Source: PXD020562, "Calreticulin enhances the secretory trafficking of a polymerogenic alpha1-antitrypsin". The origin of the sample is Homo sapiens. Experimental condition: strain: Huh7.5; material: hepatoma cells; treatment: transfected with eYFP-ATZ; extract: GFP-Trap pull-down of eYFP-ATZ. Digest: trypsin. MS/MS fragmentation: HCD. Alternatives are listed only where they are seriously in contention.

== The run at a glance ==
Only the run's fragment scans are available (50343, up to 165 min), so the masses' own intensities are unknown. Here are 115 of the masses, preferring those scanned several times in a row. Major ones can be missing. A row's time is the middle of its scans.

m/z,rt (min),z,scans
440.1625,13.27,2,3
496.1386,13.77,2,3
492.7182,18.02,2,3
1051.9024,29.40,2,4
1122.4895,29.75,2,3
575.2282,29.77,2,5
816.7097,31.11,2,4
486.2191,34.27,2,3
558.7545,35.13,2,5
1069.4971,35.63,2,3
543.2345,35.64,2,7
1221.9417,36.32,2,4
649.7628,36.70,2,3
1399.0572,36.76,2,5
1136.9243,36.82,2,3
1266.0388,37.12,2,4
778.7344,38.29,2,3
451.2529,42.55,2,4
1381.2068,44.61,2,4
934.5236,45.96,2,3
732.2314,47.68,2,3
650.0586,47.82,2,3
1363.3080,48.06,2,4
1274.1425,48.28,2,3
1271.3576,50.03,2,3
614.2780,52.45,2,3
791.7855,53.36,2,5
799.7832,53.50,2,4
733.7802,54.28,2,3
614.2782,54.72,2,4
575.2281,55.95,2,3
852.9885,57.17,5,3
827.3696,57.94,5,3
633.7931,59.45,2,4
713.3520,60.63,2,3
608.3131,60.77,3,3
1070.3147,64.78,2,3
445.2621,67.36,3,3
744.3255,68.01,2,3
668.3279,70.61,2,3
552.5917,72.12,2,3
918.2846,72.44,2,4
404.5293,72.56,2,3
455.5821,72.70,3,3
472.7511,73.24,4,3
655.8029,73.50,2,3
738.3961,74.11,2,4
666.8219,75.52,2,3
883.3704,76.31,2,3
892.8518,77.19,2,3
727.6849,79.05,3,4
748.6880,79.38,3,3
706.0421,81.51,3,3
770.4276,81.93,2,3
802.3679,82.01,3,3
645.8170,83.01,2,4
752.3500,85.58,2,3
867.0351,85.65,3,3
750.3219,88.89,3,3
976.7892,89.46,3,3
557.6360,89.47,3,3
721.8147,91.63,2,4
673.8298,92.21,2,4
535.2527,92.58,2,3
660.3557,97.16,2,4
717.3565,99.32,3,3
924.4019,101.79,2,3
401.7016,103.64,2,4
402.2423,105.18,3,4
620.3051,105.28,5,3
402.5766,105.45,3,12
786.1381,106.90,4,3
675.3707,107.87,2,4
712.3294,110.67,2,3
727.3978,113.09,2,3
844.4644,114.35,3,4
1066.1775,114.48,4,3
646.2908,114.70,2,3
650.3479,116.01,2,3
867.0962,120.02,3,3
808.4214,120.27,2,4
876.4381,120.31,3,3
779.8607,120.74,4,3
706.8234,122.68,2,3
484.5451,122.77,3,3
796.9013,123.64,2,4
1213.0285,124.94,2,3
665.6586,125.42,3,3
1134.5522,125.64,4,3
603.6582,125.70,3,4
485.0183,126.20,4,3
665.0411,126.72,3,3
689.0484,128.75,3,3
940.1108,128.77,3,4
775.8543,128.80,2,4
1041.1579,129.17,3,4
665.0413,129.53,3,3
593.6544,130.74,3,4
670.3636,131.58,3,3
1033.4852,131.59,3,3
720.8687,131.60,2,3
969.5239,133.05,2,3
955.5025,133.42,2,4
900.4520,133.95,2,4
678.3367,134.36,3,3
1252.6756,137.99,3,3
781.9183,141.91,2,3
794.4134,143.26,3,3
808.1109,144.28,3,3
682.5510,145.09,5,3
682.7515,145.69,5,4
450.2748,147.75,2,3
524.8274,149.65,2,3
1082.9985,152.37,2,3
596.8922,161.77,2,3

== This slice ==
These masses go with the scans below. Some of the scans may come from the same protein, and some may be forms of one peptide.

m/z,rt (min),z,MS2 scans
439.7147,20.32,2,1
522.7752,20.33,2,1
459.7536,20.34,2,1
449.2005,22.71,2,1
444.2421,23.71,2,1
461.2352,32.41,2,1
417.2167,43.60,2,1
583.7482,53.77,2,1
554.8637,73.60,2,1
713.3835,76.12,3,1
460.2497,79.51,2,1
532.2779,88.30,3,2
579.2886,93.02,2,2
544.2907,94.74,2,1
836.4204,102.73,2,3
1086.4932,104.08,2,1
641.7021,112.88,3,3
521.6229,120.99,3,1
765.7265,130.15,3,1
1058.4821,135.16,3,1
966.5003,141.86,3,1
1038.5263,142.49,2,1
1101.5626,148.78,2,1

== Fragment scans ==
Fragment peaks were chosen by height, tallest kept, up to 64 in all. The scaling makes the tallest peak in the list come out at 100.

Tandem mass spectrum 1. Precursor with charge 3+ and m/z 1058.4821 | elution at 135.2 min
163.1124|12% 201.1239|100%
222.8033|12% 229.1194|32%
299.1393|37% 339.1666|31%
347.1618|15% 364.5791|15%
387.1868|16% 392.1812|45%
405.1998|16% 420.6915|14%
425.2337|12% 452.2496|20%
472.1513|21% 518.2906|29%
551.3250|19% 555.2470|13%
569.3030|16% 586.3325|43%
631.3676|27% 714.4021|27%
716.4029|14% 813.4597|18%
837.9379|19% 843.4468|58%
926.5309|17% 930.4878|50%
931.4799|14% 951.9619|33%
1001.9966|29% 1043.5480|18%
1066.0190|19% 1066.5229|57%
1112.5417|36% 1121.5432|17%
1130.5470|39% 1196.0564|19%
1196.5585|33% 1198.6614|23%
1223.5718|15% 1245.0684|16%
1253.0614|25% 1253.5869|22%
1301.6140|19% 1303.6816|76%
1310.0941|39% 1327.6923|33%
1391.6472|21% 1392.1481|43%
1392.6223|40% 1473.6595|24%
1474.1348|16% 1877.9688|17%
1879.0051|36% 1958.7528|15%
Match: not identified

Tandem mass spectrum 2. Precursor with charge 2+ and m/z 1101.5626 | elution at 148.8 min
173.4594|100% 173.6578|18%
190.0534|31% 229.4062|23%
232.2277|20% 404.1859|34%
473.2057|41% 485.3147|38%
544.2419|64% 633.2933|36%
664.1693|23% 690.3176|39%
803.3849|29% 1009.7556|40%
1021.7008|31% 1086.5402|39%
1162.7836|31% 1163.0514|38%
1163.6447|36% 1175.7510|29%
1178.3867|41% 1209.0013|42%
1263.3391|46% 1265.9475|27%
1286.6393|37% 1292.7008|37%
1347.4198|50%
Match: [+42.0106]-M[+15.9949]ITSAAGIISLLDEDEPQLK
Match probability: 0.90
What each peak is:
173.4594|100%[?] 173.6578|18%[?]
190.0534|31%[b1] 229.4062|23%[?]
232.2277|20%[?] 404.1859|34%[b3]
473.2057|41%[b4-H2O] 485.3147|38%[y4]
544.2419|64%[b5-H2O] 633.2933|36%[b6]
664.1693|23%[?] 690.3176|39%[b7]
803.3849|29%[b8] 1009.7556|40%[?]
1021.7008|31%[?] 1086.5402|39%[y9]
1162.7836|31%[?] 1163.0514|38%[?]
1163.6447|36%[?] 1175.7510|29%[?]
1178.3867|41%[?] 1209.0013|42%[?]
1263.3391|46%[?] 1265.9475|27%[?]
1286.6393|37%[y11] 1292.7008|37%[?]
1347.4198|50%[?]

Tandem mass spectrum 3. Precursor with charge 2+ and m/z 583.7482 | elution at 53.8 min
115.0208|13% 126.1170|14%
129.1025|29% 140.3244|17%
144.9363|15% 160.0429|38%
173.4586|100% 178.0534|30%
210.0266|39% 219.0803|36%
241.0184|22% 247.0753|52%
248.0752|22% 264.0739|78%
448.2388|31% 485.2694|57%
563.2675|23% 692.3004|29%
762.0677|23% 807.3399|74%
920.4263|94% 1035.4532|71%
Match: MDLDEDTAEK
Match probability: 0.99
What each peak is:
115.0208|13%[?] 126.1170|14%[?]
129.1025|29%[y1-H2O] 140.3244|17%[?]
144.9363|15%[?] 160.0429|38%[?]
173.4586|100%[?] 178.0534|30%[?]
210.0266|39%[?] 219.0803|36%[a2]
241.0184|22%[?] 247.0753|52%[b2]
248.0752|22%[?] 264.0739|78%[?]
448.2388|31%[y4] 485.2694|57%[?]
563.2675|23%[y5] 692.3004|29%[y6]
762.0677|23%[?] 807.3399|74%[y7]
920.4263|94%[y8] 1035.4532|71%[y9]

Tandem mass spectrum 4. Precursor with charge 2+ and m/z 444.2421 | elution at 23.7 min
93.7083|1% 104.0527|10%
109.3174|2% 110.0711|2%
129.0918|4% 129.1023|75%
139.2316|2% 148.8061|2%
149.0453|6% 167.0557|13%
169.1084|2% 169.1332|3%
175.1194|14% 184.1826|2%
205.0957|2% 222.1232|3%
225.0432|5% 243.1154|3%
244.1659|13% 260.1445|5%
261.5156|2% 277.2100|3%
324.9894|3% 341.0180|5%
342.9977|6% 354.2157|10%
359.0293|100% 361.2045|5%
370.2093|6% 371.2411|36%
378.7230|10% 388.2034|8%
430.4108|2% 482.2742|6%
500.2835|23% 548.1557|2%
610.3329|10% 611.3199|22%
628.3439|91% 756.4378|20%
Match: MKQEPVR
Match probability: 0.99
What each peak is:
93.7083|1%[?] 104.0527|10%[M immonium]
109.3174|2%[?] 110.0711|2%[?]
129.0918|4%[?] 129.1023|75%[?]
139.2316|2%[?] 148.8061|2%[?]
149.0453|6%[?] 167.0557|13%[?]
169.1084|2%[?] 169.1332|3%[?]
175.1194|14%[y1] 184.1826|2%[?]
205.0957|2%[?] 222.1232|3%[?]
225.0432|5%[?] 243.1154|3%[b2-NH3]
244.1659|13%[?] 260.1445|5%[b2]
261.5156|2%[?] 277.2100|3%[?]
324.9894|3%[?] 341.0180|5%[?]
342.9977|6%[?] 354.2157|10%[y3-NH3]
359.0293|100%[?] 361.2045|5%[?]
370.2093|6%[y6-NH3^2] 371.2411|36%[y3]
378.7230|10%[y6^2] 388.2034|8%[b3]
430.4108|2%[?] 482.2742|6%[y4-H2O]
500.2835|23%[y4] 548.1557|2%[?]
610.3329|10%[y5-H2O] 611.3199|22%[y5-NH3]
628.3439|91%[y5] 756.4378|20%[y6]

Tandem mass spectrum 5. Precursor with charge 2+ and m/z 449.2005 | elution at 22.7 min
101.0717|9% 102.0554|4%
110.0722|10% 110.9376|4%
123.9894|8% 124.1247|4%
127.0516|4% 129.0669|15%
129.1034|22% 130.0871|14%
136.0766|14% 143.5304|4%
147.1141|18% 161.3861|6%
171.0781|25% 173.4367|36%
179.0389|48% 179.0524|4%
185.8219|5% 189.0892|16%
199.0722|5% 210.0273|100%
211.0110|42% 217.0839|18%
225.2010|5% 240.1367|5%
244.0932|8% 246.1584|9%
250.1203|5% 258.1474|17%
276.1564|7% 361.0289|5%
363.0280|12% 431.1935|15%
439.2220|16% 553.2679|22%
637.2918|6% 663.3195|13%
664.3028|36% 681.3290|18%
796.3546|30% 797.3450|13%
Match: TDQNYEK
Match probability: 0.99
What each peak is:
101.0717|9%[Q immonium] 102.0554|4%[E immonium]
110.0722|10%[?] 110.9376|4%[?]
123.9894|8%[?] 124.1247|4%[?]
127.0516|4%[?] 129.0669|15%[?]
129.1034|22%[y1-H2O] 130.0871|14%[y1-NH3]
136.0766|14%[Y immonium] 143.5304|4%[?]
147.1141|18%[y1] 161.3861|6%[?]
171.0781|25%[?] 173.4367|36%[?]
179.0389|48%[?] 179.0524|4%[?]
185.8219|5%[?] 189.0892|16%[a2]
199.0722|5%[b2-H2O] 210.0273|100%[?]
211.0110|42%[?] 217.0839|18%[b2]
225.2010|5%[?] 240.1367|5%[?]
244.0932|8%[?] 246.1584|9%[?]
250.1203|5%[?] 258.1474|17%[y2-H2O]
276.1564|7%[y2] 361.0289|5%[?]
363.0280|12%[?] 431.1935|15%[?]
439.2220|16%[y3] 553.2679|22%[y4]
637.2918|6%[?] 663.3195|13%[y5-H2O]
664.3028|36%[y5-NH3] 681.3290|18%[y5]
796.3546|30%[y6] 797.3450|13%[?]

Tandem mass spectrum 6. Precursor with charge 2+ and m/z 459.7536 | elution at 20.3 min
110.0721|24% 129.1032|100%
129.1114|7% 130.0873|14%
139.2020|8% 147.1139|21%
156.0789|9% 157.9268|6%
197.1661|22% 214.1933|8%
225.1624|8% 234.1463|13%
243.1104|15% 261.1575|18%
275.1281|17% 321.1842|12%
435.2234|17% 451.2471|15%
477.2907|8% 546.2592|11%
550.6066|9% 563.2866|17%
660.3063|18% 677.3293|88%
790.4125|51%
Match: KINQNSSK
Match probability: 0.99
What each peak is:
110.0721|24%[?] 129.1032|100%[y1-H2O]
129.1114|7%[?] 130.0873|14%[y1-NH3]
139.2020|8%[?] 147.1139|21%[y1]
156.0789|9%[?] 157.9268|6%[?]
197.1661|22%[?] 214.1933|8%[a2]
225.1624|8%[b2-NH3] 234.1463|13%[y2]
243.1104|15%[internal NQ] 261.1575|18%[?]
275.1281|17%[?] 321.1842|12%[y3]
435.2234|17%[y4] 451.2471|15%[parent-NH3^2]
477.2907|8%[?] 546.2592|11%[y5-NH3]
550.6066|9%[?] 563.2866|17%[y5]
660.3063|18%[y6-NH3] 677.3293|88%[y6]
790.4125|51%[y7]

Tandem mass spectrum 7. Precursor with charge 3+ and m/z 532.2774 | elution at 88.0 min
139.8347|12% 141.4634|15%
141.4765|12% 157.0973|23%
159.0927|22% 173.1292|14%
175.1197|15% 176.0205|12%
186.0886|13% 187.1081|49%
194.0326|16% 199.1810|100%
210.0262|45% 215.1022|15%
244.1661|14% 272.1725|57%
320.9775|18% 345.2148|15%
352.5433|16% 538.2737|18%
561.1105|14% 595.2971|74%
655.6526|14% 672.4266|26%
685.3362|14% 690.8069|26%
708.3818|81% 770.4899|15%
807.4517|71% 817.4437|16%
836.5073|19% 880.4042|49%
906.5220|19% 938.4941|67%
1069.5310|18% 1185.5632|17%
Match: LINANMMVLGHEPR
Match probability: 0.99
What each peak is:
139.8347|12%[?] 141.4634|15%[?]
141.4765|12%[?] 157.0973|23%[?]
159.0927|22%[?] 173.1292|14%[?]
175.1197|15%[y1] 176.0205|12%[?]
186.0886|13%[internal NA] 187.1081|49%[?]
194.0326|16%[?] 199.1810|100%[a2]
210.0262|45%[?] 215.1022|15%[?]
244.1661|14%[?] 272.1725|57%[y2]
320.9775|18%[?] 345.2148|15%[?]
352.5433|16%[?] 538.2737|18%[y4]
561.1105|14%[?] 595.2971|74%[y5]
655.6526|14%[?] 672.4266|26%[?]
685.3362|14%[?] 690.8069|26%[?]
708.3818|81%[y6] 770.4899|15%[?]
807.4517|71%[y7] 817.4437|16%[?]
836.5073|19%[?] 880.4042|49%[?]
906.5220|19%[?] 938.4941|67%[y8]
1069.5310|18%[y9] 1185.5632|17%[?]

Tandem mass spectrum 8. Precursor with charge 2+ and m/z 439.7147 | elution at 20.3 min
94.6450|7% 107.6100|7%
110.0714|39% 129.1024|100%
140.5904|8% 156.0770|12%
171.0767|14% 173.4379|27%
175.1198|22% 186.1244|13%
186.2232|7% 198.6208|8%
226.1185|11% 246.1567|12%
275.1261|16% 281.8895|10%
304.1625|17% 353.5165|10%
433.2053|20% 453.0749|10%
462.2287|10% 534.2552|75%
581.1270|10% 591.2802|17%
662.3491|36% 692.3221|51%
Match: TDKTEER
Match probability: 0.99
What each peak is:
94.6450|7%[?] 107.6100|7%[?]
110.0714|39%[?] 129.1024|100%[?]
140.5904|8%[?] 156.0770|12%[?]
171.0767|14%[?] 173.4379|27%[?]
175.1198|22%[y1] 186.1244|13%[?]
186.2232|7%[?] 198.6208|8%[?]
226.1185|11%[?] 246.1567|12%[?]
275.1261|16%[?] 281.8895|10%[?]
304.1625|17%[y2] 353.5165|10%[?]
433.2053|20%[y3] 453.0749|10%[?]
462.2287|10%[?] 534.2552|75%[y4]
581.1270|10%[?] 591.2802|17%[?]
662.3491|36%[y5] 692.3221|51%[?]

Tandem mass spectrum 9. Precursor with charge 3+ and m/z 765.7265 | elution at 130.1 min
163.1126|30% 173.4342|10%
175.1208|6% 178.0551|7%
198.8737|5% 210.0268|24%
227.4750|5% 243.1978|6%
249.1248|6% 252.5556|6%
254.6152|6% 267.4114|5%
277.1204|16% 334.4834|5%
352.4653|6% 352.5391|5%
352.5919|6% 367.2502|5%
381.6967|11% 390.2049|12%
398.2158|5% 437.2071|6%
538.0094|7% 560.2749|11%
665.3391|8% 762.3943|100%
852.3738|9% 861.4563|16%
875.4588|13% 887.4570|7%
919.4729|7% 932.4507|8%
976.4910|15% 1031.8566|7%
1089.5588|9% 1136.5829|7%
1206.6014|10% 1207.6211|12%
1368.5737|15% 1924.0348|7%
Match: FELLEKDPYALDVPNTAFGR
Match probability: 0.90
What each peak is:
163.1126|30%[?] 173.4342|10%[?]
175.1208|6%[y1] 178.0551|7%[?]
198.8737|5%[?] 210.0268|24%[?]
227.4750|5%[?] 243.1978|6%[?]
249.1248|6%[a2] 252.5556|6%[?]
254.6152|6%[?] 267.4114|5%[?]
277.1204|16%[b2] 334.4834|5%[?]
352.4653|6%[?] 352.5391|5%[?]
352.5919|6%[?] 367.2502|5%[?]
381.6967|11%[y7^2] 390.2049|12%[b3]
398.2158|5%[?] 437.2071|6%[?]
538.0094|7%[?] 560.2749|11%[internal PYALD]
665.3391|8%[y6] 762.3943|100%[y7]
852.3738|9%[?] 861.4563|16%[y8]
875.4588|13%[b7] 887.4570|7%[?]
919.4729|7%[?] 932.4507|8%[?]
976.4910|15%[y9] 1031.8566|7%[?]
1089.5588|9%[y10] 1136.5829|7%[?]
1206.6014|10%[b10] 1207.6211|12%[?]
1368.5737|15%[?] 1924.0348|7%[?]

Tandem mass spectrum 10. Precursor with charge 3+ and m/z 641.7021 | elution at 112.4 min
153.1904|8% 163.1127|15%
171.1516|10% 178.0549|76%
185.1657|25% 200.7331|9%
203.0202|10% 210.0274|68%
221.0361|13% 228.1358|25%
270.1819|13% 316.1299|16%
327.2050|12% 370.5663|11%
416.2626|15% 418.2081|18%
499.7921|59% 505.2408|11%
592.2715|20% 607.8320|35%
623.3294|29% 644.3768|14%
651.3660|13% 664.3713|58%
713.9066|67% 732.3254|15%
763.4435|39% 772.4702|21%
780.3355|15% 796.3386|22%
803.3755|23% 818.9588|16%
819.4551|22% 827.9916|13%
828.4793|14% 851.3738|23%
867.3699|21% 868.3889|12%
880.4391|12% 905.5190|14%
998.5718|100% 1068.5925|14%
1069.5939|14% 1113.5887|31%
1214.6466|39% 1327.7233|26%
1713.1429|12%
Match: LGVQVVITDPEKLDQIR
Match probability: 0.99
What each peak is:
153.1904|8%[?] 163.1127|15%[?]
171.1516|10%[?] 178.0549|76%[?]
185.1657|25%[?] 200.7331|9%[?]
203.0202|10%[?] 210.0274|68%[?]
221.0361|13%[?] 228.1358|25%[internal VQ]
270.1819|13%[b3] 316.1299|16%[?]
327.2050|12%[internal VQV] 370.5663|11%[?]
416.2626|15%[y3] 418.2081|18%[?]
499.7921|59%[y8^2] 505.2408|11%[?]
592.2715|20%[?] 607.8320|35%[y10^2]
623.3294|29%[?] 644.3768|14%[y5]
651.3660|13%[?] 664.3713|58%[y11^2]
713.9066|67%[y12^2] 732.3254|15%[?]
763.4435|39%[y13^2] 772.4702|21%[y6]
780.3355|15%[?] 796.3386|22%[?]
803.3755|23%[?] 818.9588|16%[y14-NH3^2]
819.4551|22%[y14-NH3^2 13C] 827.9916|13%[?]
828.4793|14%[?] 851.3738|23%[?]
867.3699|21%[?] 868.3889|12%[?]
880.4391|12%[?] 905.5190|14%[y16^2]
998.5718|100%[y8] 1068.5925|14%[?]
1069.5939|14%[?] 1113.5887|31%[y9]
1214.6466|39%[y10] 1327.7233|26%[y11]
1713.1429|12%[?]

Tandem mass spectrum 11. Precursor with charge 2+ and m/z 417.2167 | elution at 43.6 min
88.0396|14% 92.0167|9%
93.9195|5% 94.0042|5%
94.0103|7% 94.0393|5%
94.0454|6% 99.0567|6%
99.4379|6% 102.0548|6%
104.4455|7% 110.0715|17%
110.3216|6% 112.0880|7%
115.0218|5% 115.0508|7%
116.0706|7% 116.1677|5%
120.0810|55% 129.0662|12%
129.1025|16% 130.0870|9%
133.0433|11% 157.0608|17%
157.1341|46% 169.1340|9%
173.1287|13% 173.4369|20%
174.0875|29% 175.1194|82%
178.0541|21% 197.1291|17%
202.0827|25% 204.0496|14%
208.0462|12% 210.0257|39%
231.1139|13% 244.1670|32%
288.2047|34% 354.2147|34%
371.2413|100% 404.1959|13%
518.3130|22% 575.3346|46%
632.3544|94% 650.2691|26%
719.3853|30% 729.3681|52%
Match: NSGGFPVR
Match probability: 0.99
What each peak is:
88.0396|14%[?] 92.0167|9%[?]
93.9195|5%[?] 94.0042|5%[?]
94.0103|7%[?] 94.0393|5%[?]
94.0454|6%[?] 99.0567|6%[?]
99.4379|6%[?] 102.0548|6%[?]
104.4455|7%[?] 110.0715|17%[?]
110.3216|6%[?] 112.0880|7%[R-NH3 immonium]
115.0218|5%[?] 115.0508|7%[internal GG]
116.0706|7%[?] 116.1677|5%[?]
120.0810|55%[F immonium] 129.0662|12%[?]
129.1025|16%[?] 130.0870|9%[?]
133.0433|11%[?] 157.0608|17%[?]
157.1341|46%[?] 169.1340|9%[internal PV-CO]
173.1287|13%[?] 173.4369|20%[?]
174.0875|29%[a2] 175.1194|82%[y1]
178.0541|21%[?] 197.1291|17%[internal PV]
202.0827|25%[b2] 204.0496|14%[?]
208.0462|12%[?] 210.0257|39%[?]
231.1139|13%[?] 244.1670|32%[?]
288.2047|34%[?] 354.2147|34%[y3-NH3]
371.2413|100%[y3] 404.1959|13%[?]
518.3130|22%[y4] 575.3346|46%[y5]
632.3544|94%[y6] 650.2691|26%[?]
719.3853|30%[y7] 729.3681|52%[?]

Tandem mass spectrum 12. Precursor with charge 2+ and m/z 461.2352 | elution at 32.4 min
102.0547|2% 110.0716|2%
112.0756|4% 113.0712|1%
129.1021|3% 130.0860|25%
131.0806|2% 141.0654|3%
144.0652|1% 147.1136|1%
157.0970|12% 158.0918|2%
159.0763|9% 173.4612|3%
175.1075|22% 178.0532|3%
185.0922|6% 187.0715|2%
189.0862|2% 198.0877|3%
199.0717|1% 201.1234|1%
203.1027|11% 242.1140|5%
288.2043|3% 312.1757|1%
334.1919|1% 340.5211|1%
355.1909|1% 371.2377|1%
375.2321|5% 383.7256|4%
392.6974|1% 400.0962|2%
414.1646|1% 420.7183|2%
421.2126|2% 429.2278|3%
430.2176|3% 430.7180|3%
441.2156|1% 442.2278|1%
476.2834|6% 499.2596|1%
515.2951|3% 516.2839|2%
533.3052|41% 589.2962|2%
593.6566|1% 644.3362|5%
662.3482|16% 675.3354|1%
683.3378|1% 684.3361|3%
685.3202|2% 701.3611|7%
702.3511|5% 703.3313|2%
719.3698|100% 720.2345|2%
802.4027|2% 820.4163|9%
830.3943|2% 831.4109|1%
Match: TTGEGTSLR
Match probability: 0.99
What each peak is:
102.0547|2%[E immonium] 110.0716|2%[?]
112.0756|4%[?] 113.0712|1%[?]
129.1021|3%[?] 130.0860|25%[?]
131.0806|2%[internal TG-CO] 141.0654|3%[internal TG-H2O]
144.0652|1%[?] 147.1136|1%[?]
157.0970|12%[?] 158.0918|2%[y1-NH3]
159.0763|9%[internal TG] 173.4612|3%[?]
175.1075|22%[a2] 178.0532|3%[?]
185.0922|6%[b2-H2O] 187.0715|2%[internal GE]
189.0862|2%[internal TS] 198.0877|3%[?]
199.0717|1%[?] 201.1234|1%[internal SL]
203.1027|11%[b2] 242.1140|5%[b3-H2O]
288.2043|3%[y2] 312.1757|1%[?]
334.1919|1%[?] 340.5211|1%[?]
355.1909|1%[?] 371.2377|1%[?]
375.2321|5%[y3] 383.7256|4%[?]
392.6974|1%[?] 400.0962|2%[?]
414.1646|1%[?] 420.7183|2%[?]
421.2126|2%[?] 429.2278|3%[?]
430.2176|3%[?] 430.7180|3%[?]
441.2156|1%[?] 442.2278|1%[?]
476.2834|6%[y4] 499.2596|1%[?]
515.2951|3%[y5-H2O] 516.2839|2%[y5-NH3]
533.3052|41%[y5] 589.2962|2%[?]
593.6566|1%[?] 644.3362|5%[y6-H2O]
662.3482|16%[y6] 675.3354|1%[?]
683.3378|1%[?] 684.3361|3%[?]
685.3202|2%[?] 701.3611|7%[y7-H2O]
702.3511|5%[?] 703.3313|2%[?]
719.3698|100%[y7] 720.2345|2%[?]
802.4027|2%[y8-H2O] 820.4163|9%[y8]
830.3943|2%[?] 831.4109|1%[?]

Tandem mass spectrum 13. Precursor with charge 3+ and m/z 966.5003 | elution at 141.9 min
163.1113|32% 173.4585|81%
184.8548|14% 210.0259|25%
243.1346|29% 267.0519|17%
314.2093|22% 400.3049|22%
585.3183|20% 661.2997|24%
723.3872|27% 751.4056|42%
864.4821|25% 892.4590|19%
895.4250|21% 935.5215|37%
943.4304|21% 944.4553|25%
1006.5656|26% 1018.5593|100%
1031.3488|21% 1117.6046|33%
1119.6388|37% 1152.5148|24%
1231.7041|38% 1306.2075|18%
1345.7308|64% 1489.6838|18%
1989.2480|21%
Match: SPIM[+15.9949]ADFSSQIRSNPELAALFESIQK as its M+2 isotope
Match probability: 0.55
Could also be: none of these [0.45]
What each peak is:
163.1113|32%[?] 173.4585|81%[?]
184.8548|14%[?] 210.0259|25%[?]
243.1346|29%[?] 267.0519|17%[?]
314.2093|22%[?] 400.3049|22%[?]
585.3183|20%[?] 661.2997|24%[?]
723.3872|27%[?] 751.4056|42%[y6]
864.4821|25%[y7] 892.4590|19%[?]
895.4250|21%[?] 935.5215|37%[y8]
943.4304|21%[?] 944.4553|25%[?]
1006.5656|26%[y9] 1018.5593|100%[?]
1031.3488|21%[?] 1117.6046|33%[?]
1119.6388|37%[y10] 1152.5148|24%[?]
1231.7041|38%[?] 1306.2075|18%[?]
1345.7308|64%[y12] 1489.6838|18%[?]
1989.2480|21%[?]

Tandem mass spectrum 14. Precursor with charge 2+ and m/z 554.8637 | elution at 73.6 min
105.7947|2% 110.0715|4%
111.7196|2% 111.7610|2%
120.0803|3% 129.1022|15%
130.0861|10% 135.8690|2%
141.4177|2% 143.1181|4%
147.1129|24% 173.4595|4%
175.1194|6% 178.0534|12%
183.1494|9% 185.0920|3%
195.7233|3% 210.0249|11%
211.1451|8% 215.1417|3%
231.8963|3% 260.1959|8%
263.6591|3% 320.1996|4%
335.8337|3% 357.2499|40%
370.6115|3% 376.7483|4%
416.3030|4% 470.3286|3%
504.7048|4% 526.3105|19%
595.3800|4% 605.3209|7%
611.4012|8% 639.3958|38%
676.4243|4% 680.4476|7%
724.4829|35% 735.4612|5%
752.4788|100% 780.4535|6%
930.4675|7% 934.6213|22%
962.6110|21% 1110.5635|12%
Match: RLQQLLPLK
Match probability: 0.99
What each peak is:
105.7947|2%[?] 110.0715|4%[?]
111.7196|2%[?] 111.7610|2%[?]
120.0803|3%[?] 129.1022|15%[y1-H2O]
130.0861|10%[y1-NH3] 135.8690|2%[?]
141.4177|2%[?] 143.1181|4%[?]
147.1129|24%[y1] 173.4595|4%[?]
175.1194|6%[?] 178.0534|12%[?]
183.1494|9%[internal LP-CO] 185.0920|3%[?]
195.7233|3%[?] 210.0249|11%[?]
211.1451|8%[internal LP] 215.1417|3%[?]
231.8963|3%[?] 260.1959|8%[y2]
263.6591|3%[b4^2] 320.1996|4%[b5^2]
335.8337|3%[?] 357.2499|40%[y3]
370.6115|3%[?] 376.7483|4%[b6^2]
416.3030|4%[?] 470.3286|3%[y4]
504.7048|4%[?] 526.3105|19%[b4]
595.3800|4%[?] 605.3209|7%[?]
611.4012|8%[a5] 639.3958|38%[b5]
676.4243|4%[?] 680.4476|7%[?]
724.4829|35%[a6] 735.4612|5%[b6-NH3]
752.4788|100%[b6] 780.4535|6%[?]
930.4675|7%[?] 934.6213|22%[a8]
962.6110|21%[b8] 1110.5635|12%[?]

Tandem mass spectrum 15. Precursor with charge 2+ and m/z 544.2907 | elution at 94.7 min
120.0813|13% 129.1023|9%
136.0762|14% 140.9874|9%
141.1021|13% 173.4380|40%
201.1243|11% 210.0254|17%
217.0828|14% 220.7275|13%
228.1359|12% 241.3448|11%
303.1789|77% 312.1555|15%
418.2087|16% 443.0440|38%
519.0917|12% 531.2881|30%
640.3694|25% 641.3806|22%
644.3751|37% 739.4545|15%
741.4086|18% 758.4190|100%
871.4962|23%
Match: DTINLLDQR
Match probability: 0.99
What each peak is:
120.0813|13%[?] 129.1023|9%[?]
136.0762|14%[?] 140.9874|9%[?]
141.1021|13%[?] 173.4380|40%[?]
201.1243|11%[?] 210.0254|17%[?]
217.0828|14%[b2] 220.7275|13%[?]
228.1359|12%[internal IN] 241.3448|11%[?]
303.1789|77%[y2] 312.1555|15%[b3-H2O]
418.2087|16%[y3] 443.0440|38%[?]
519.0917|12%[?] 531.2881|30%[y4]
640.3694|25%[?] 641.3806|22%[?]
644.3751|37%[y5] 739.4545|15%[?]
741.4086|18%[?] 758.4190|100%[y6]
871.4962|23%[y7]

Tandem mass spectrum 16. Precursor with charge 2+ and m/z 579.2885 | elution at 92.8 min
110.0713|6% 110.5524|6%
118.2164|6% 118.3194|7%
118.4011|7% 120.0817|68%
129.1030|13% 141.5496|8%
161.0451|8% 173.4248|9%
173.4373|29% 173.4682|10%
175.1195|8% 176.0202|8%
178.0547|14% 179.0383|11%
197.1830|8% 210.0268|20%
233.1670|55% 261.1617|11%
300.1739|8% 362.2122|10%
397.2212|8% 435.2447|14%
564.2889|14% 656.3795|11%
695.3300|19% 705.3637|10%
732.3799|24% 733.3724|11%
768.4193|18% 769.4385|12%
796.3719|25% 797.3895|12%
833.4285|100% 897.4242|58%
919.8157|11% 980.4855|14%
Match: LFTTMELM[+15.9949]R
Match probability: 0.99
What each peak is:
110.0713|6%[?] 110.5524|6%[?]
118.2164|6%[?] 118.3194|7%[?]
118.4011|7%[?] 120.0817|68%[F immonium]
129.1030|13%[?] 141.5496|8%[?]
161.0451|8%[?] 173.4248|9%[?]
173.4373|29%[?] 173.4682|10%[?]
175.1195|8%[y1] 176.0202|8%[?]
178.0547|14%[?] 179.0383|11%[?]
197.1830|8%[?] 210.0268|20%[?]
233.1670|55%[a2] 261.1617|11%[b2]
300.1739|8%[?] 362.2122|10%[b3]
397.2212|8%[?] 435.2447|14%[y3]
564.2889|14%[y4] 656.3795|11%[?]
695.3300|19%[y5] 705.3637|10%[?]
732.3799|24%[y6-CH4SO] 733.3724|11%[?]
768.4193|18%[?] 769.4385|12%[?]
796.3719|25%[y6] 797.3895|12%[?]
833.4285|100%[y7-CH4SO] 897.4242|58%[y7]
919.8157|11%[?] 980.4855|14%[?]

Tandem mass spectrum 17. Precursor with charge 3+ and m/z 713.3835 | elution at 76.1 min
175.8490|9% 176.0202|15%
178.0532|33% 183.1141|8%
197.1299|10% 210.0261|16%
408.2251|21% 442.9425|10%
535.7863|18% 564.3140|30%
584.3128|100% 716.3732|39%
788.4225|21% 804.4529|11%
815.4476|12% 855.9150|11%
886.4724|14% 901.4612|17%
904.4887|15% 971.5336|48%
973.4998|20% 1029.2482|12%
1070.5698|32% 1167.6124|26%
Match: PAPVAQPPAAAPPSAVGSSAAAPR
Match probability: 0.90
What each peak is:
175.8490|9%[?] 176.0202|15%[?]
178.0532|33%[?] 183.1141|8%[?]
197.1299|10%[internal PV] 210.0261|16%[?]
408.2251|21%[y9^2] 442.9425|10%[?]
535.7863|18%[y12^2] 564.3140|30%[b6]
584.3128|100%[y13^2] 716.3732|39%[y8]
788.4225|21%[?] 804.4529|11%[?]
815.4476|12%[y9] 855.9150|11%[?]
886.4724|14%[y10] 901.4612|17%[?]
904.4887|15%[?] 971.5336|48%[b11]
973.4998|20%[y11] 1029.2482|12%[?]
1070.5698|32%[y12] 1167.6124|26%[y13]

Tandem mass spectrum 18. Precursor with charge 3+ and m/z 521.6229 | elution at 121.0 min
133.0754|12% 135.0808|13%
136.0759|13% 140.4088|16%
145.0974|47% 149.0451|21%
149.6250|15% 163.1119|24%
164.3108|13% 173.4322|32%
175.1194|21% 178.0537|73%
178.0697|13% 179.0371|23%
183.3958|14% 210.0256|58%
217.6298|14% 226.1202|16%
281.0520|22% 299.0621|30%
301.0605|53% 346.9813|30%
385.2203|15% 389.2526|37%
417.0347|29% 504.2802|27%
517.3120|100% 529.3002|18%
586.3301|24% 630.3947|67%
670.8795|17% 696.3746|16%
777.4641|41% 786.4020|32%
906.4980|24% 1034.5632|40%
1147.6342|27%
Match: TADKLQEFLQTLR
Match probability: 0.99
What each peak is:
133.0754|12%[?] 135.0808|13%[?]
136.0759|13%[?] 140.4088|16%[?]
145.0974|47%[a2] 149.0451|21%[?]
149.6250|15%[?] 163.1119|24%[?]
164.3108|13%[?] 173.4322|32%[?]
175.1194|21%[y1] 178.0537|73%[?]
178.0697|13%[?] 179.0371|23%[?]
183.3958|14%[?] 210.0256|58%[?]
217.6298|14%[?] 226.1202|16%[?]
281.0520|22%[?] 299.0621|30%[?]
301.0605|53%[?] 346.9813|30%[?]
385.2203|15%[?] 389.2526|37%[y3]
417.0347|29%[?] 504.2802|27%[?]
517.3120|100%[y4] 529.3002|18%[b5]
586.3301|24%[?] 630.3947|67%[y5]
670.8795|17%[?] 696.3746|16%[?]
777.4641|41%[y6] 786.4020|32%[b7]
906.4980|24%[y7] 1034.5632|40%[y8]
1147.6342|27%[?]

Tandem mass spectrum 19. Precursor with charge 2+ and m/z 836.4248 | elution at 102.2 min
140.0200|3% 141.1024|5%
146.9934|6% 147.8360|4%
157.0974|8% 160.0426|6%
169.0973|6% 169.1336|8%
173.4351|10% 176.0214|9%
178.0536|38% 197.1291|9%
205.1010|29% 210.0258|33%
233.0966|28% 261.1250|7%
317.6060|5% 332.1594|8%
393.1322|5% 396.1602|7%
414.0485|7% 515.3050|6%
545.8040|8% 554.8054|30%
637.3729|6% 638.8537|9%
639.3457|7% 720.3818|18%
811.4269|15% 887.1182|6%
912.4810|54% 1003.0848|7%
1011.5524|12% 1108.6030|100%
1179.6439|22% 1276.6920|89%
Match: TMYPAPVTSSVYLSR
Match probability: 0.99
What each peak is:
140.0200|3%[?] 141.1024|5%[internal PA-CO]
146.9934|6%[?] 147.8360|4%[?]
157.0974|8%[?] 160.0426|6%[?]
169.0973|6%[internal PA] 169.1336|8%[internal PV-CO]
173.4351|10%[?] 176.0214|9%[?]
178.0536|38%[?] 197.1291|9%[internal PV]
205.1010|29%[a2] 210.0258|33%[?]
233.0966|28%[b2] 261.1250|7%[internal YP]
317.6060|5%[?] 332.1594|8%[internal YPA]
393.1322|5%[?] 396.1602|7%[b3]
414.0485|7%[?] 515.3050|6%[?]
545.8040|8%[y10-H2O^2] 554.8054|30%[y10^2]
637.3729|6%[y5] 638.8537|9%[y12^2]
639.3457|7%[?] 720.3818|18%[y13^2]
811.4269|15%[y7] 887.1182|6%[?]
912.4810|54%[y8] 1003.0848|7%[?]
1011.5524|12%[y9] 1108.6030|100%[y10]
1179.6439|22%[y11] 1276.6920|89%[y12]

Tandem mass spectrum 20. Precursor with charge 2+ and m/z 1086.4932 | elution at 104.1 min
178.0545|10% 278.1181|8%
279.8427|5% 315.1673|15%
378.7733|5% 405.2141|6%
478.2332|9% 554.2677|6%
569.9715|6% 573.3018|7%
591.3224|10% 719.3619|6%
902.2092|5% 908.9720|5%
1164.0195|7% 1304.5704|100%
Match: NYPSAGFGDPLGAGAGWSYER
Match probability: 0.60
Could also be: none of these [0.40]
What each peak is:
178.0545|10%[?] 278.1181|8%[b2]
279.8427|5%[?] 315.1673|15%[?]
378.7733|5%[?] 405.2141|6%[?]
478.2332|9%[?] 554.2677|6%[y4]
569.9715|6%[?] 573.3018|7%[?]
591.3224|10%[?] 719.3619|6%[?]
902.2092|5%[?] 908.9720|5%[?]
1164.0195|7%[?] 1304.5704|100%[b14]

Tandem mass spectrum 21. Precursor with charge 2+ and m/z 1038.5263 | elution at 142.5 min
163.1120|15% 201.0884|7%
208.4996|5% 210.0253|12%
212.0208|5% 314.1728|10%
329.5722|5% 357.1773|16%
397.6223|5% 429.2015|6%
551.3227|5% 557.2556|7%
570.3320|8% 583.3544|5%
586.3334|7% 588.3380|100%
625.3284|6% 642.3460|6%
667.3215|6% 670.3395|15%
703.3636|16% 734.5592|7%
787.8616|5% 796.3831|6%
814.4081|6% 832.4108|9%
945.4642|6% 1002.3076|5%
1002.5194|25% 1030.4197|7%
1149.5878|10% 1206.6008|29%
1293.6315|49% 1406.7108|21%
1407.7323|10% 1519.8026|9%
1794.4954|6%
Match: AELDQLLSGFGLEDPGSSLK
Match probability: 0.99
What each peak is:
163.1120|15%[?] 201.0884|7%[b2]
208.4996|5%[?] 210.0253|12%[?]
212.0208|5%[?] 314.1728|10%[b3]
329.5722|5%[?] 357.1773|16%[internal LDQ]
397.6223|5%[?] 429.2015|6%[b4]
551.3227|5%[?] 557.2556|7%[b5]
570.3320|8%[y6-H2O] 583.3544|5%[?]
586.3334|7%[?] 588.3380|100%[y6]
625.3284|6%[?] 642.3460|6%[a6]
667.3215|6%[?] 670.3395|15%[b6]
703.3636|16%[y7] 734.5592|7%[?]
787.8616|5%[?] 796.3831|6%[?]
814.4081|6%[y8-H2O] 832.4108|9%[y8]
945.4642|6%[?] 1002.3076|5%[?]
1002.5194|25%[y10] 1030.4197|7%[?]
1149.5878|10%[y11] 1206.6008|29%[y12]
1293.6315|49%[y13] 1406.7108|21%[y14]
1407.7323|10%[?] 1519.8026|9%[y15]
1794.4954|6%[?]

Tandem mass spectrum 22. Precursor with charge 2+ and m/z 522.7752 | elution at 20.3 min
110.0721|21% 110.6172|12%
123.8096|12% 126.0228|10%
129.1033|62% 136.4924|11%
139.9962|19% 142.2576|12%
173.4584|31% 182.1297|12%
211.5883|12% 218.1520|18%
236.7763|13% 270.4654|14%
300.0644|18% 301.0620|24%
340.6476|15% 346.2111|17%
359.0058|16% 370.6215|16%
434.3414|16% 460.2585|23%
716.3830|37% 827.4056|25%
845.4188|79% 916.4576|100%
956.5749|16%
Match: KAEGAQNQAK
Match probability: 0.99
What each peak is:
110.0721|21%[?] 110.6172|12%[?]
123.8096|12%[?] 126.0228|10%[?]
129.1033|62%[y1-H2O] 136.4924|11%[?]
139.9962|19%[?] 142.2576|12%[?]
173.4584|31%[?] 182.1297|12%[b2-H2O]
211.5883|12%[?] 218.1520|18%[y2]
236.7763|13%[?] 270.4654|14%[?]
300.0644|18%[?] 301.0620|24%[?]
340.6476|15%[?] 346.2111|17%[y3]
359.0058|16%[?] 370.6215|16%[?]
434.3414|16%[?] 460.2585|23%[y4]
716.3830|37%[?] 827.4056|25%[b8]
845.4188|79%[y8] 916.4576|100%[y9]
956.5749|16%[?]

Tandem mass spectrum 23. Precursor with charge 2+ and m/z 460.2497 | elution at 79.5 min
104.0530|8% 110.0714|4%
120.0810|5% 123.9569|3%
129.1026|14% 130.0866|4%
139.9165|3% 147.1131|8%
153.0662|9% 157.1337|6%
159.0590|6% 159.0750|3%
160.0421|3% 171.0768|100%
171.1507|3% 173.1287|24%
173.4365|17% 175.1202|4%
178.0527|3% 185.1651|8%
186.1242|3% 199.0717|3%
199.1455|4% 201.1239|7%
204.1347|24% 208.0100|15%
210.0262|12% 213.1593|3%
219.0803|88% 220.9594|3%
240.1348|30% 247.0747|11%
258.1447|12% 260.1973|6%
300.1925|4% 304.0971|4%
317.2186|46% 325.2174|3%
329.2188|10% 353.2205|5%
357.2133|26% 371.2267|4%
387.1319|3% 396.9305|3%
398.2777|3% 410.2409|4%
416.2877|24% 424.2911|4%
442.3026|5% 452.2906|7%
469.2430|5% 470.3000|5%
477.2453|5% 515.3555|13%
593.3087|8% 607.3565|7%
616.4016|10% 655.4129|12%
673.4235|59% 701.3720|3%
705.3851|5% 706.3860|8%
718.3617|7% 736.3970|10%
Match: DMGTVVLGK
Match probability: 0.99
What each peak is:
104.0530|8%[M immonium] 110.0714|4%[?]
120.0810|5%[?] 123.9569|3%[?]
129.1026|14%[y1-H2O] 130.0866|4%[y1-NH3]
139.9165|3%[?] 147.1131|8%[y1]
153.0662|9%[?] 157.1337|6%[?]
159.0590|6%[?] 159.0750|3%[internal GT]
160.0421|3%[?] 171.0768|100%[?]
171.1507|3%[internal VV-CO] 173.1287|24%[internal TV-CO]
173.4365|17%[?] 175.1202|4%[?]
178.0527|3%[?] 185.1651|8%[internal VL-CO]
186.1242|3%[y2-H2O] 199.0717|3%[?]
199.1455|4%[internal VV] 201.1239|7%[internal TV]
204.1347|24%[y2] 208.0100|15%[?]
210.0262|12%[?] 213.1593|3%[internal VL]
219.0803|88%[a2] 220.9594|3%[?]
240.1348|30%[internal GTV-H2O] 247.0747|11%[b2]
258.1447|12%[internal GTV] 260.1973|6%[?]
300.1925|4%[y3-NH3] 304.0971|4%[b3]
317.2186|46%[y3] 325.2174|3%[?]
329.2188|10%[?] 353.2205|5%[?]
357.2133|26%[internal GTVV] 371.2267|4%[?]
387.1319|3%[b4-H2O] 396.9305|3%[?]
398.2777|3%[y4-H2O] 410.2409|4%[?]
416.2877|24%[y4] 424.2911|4%[?]
442.3026|5%[?] 452.2906|7%[?]
469.2430|5%[?] 470.3000|5%[?]
477.2453|5%[?] 515.3555|13%[y5]
593.3087|8%[?] 607.3565|7%[?]
616.4016|10%[y6] 655.4129|12%[y7-H2O]
673.4235|59%[y7] 701.3720|3%[?]
705.3851|5%[?] 706.3860|8%[?]
718.3617|7%[?] 736.3970|10%[?]

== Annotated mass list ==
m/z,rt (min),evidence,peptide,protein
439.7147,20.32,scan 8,TDKTEER,TNS3
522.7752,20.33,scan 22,KAEGAQNQAK,RRBP1
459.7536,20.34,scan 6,KINQNSSK,THUMPD3
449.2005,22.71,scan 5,TDQNYEK,LARS1
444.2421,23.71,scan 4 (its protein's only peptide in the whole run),MKQEPVR,RHOC (or a close relative) (rests on one peptide)
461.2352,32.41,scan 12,TTGEGTSLR,MCM6
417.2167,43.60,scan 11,NSGGFPVR,ELP1
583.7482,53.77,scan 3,MDLDEDTAEK,HSD17B7
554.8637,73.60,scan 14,RLQQLLPLK,GGCX
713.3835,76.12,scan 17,PAPVAQPPAAAPPSAVGSSAAAPR,CHCHD2 (or a close relative)
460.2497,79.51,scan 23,DMGTVVLGK,GSPT1 (or a close relative)
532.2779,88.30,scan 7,LINANMMVLGHEPR,PSMD14
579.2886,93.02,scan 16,LFTTMELM[+15.9949]R,PSMD12
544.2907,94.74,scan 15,DTINLLDQR,GOLM1
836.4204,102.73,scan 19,TMYPAPVTSSVYLSR,ELP1
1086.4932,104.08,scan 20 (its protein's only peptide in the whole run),NYPSAGFGDPLGAGAGWSYER (uncertain),"PRR12, if the peptide is right (rests on one peptide)"
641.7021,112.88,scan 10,LGVQVVITDPEKLDQIR,TCP1
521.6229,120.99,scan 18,TADKLQEFLQTLR,FANCI
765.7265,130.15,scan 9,FELLEKDPYALDVPNTAFGR,MIA2
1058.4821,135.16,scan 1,unlabelled,-
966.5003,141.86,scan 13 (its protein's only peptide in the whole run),SPIM[+15.9949]ADFSSQIRSNPELAALFESIQK as its M+2 isotope (uncertain),"CAND2, if the peptide is right (rests on one peptide)"
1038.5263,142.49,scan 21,AELDQLLSGFGLEDPGSSLK,TNS3
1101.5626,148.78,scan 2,[+42.0106]-M[+15.9949]ITSAAGIISLLDEDEPQLK,PSMD1

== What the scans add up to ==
- Scans 8 and 21: 2 peptides of Tensin-3 (TNS3, Q68CZ2). These scans cover residues 402-408 and 423-442 of its 1445 residues.
- Scans 11 and 19: 2 peptides of Elongator complex protein 1 (ELP1, O95163). These scans cover residues 595-602 and 795-809 of its 1332 residues.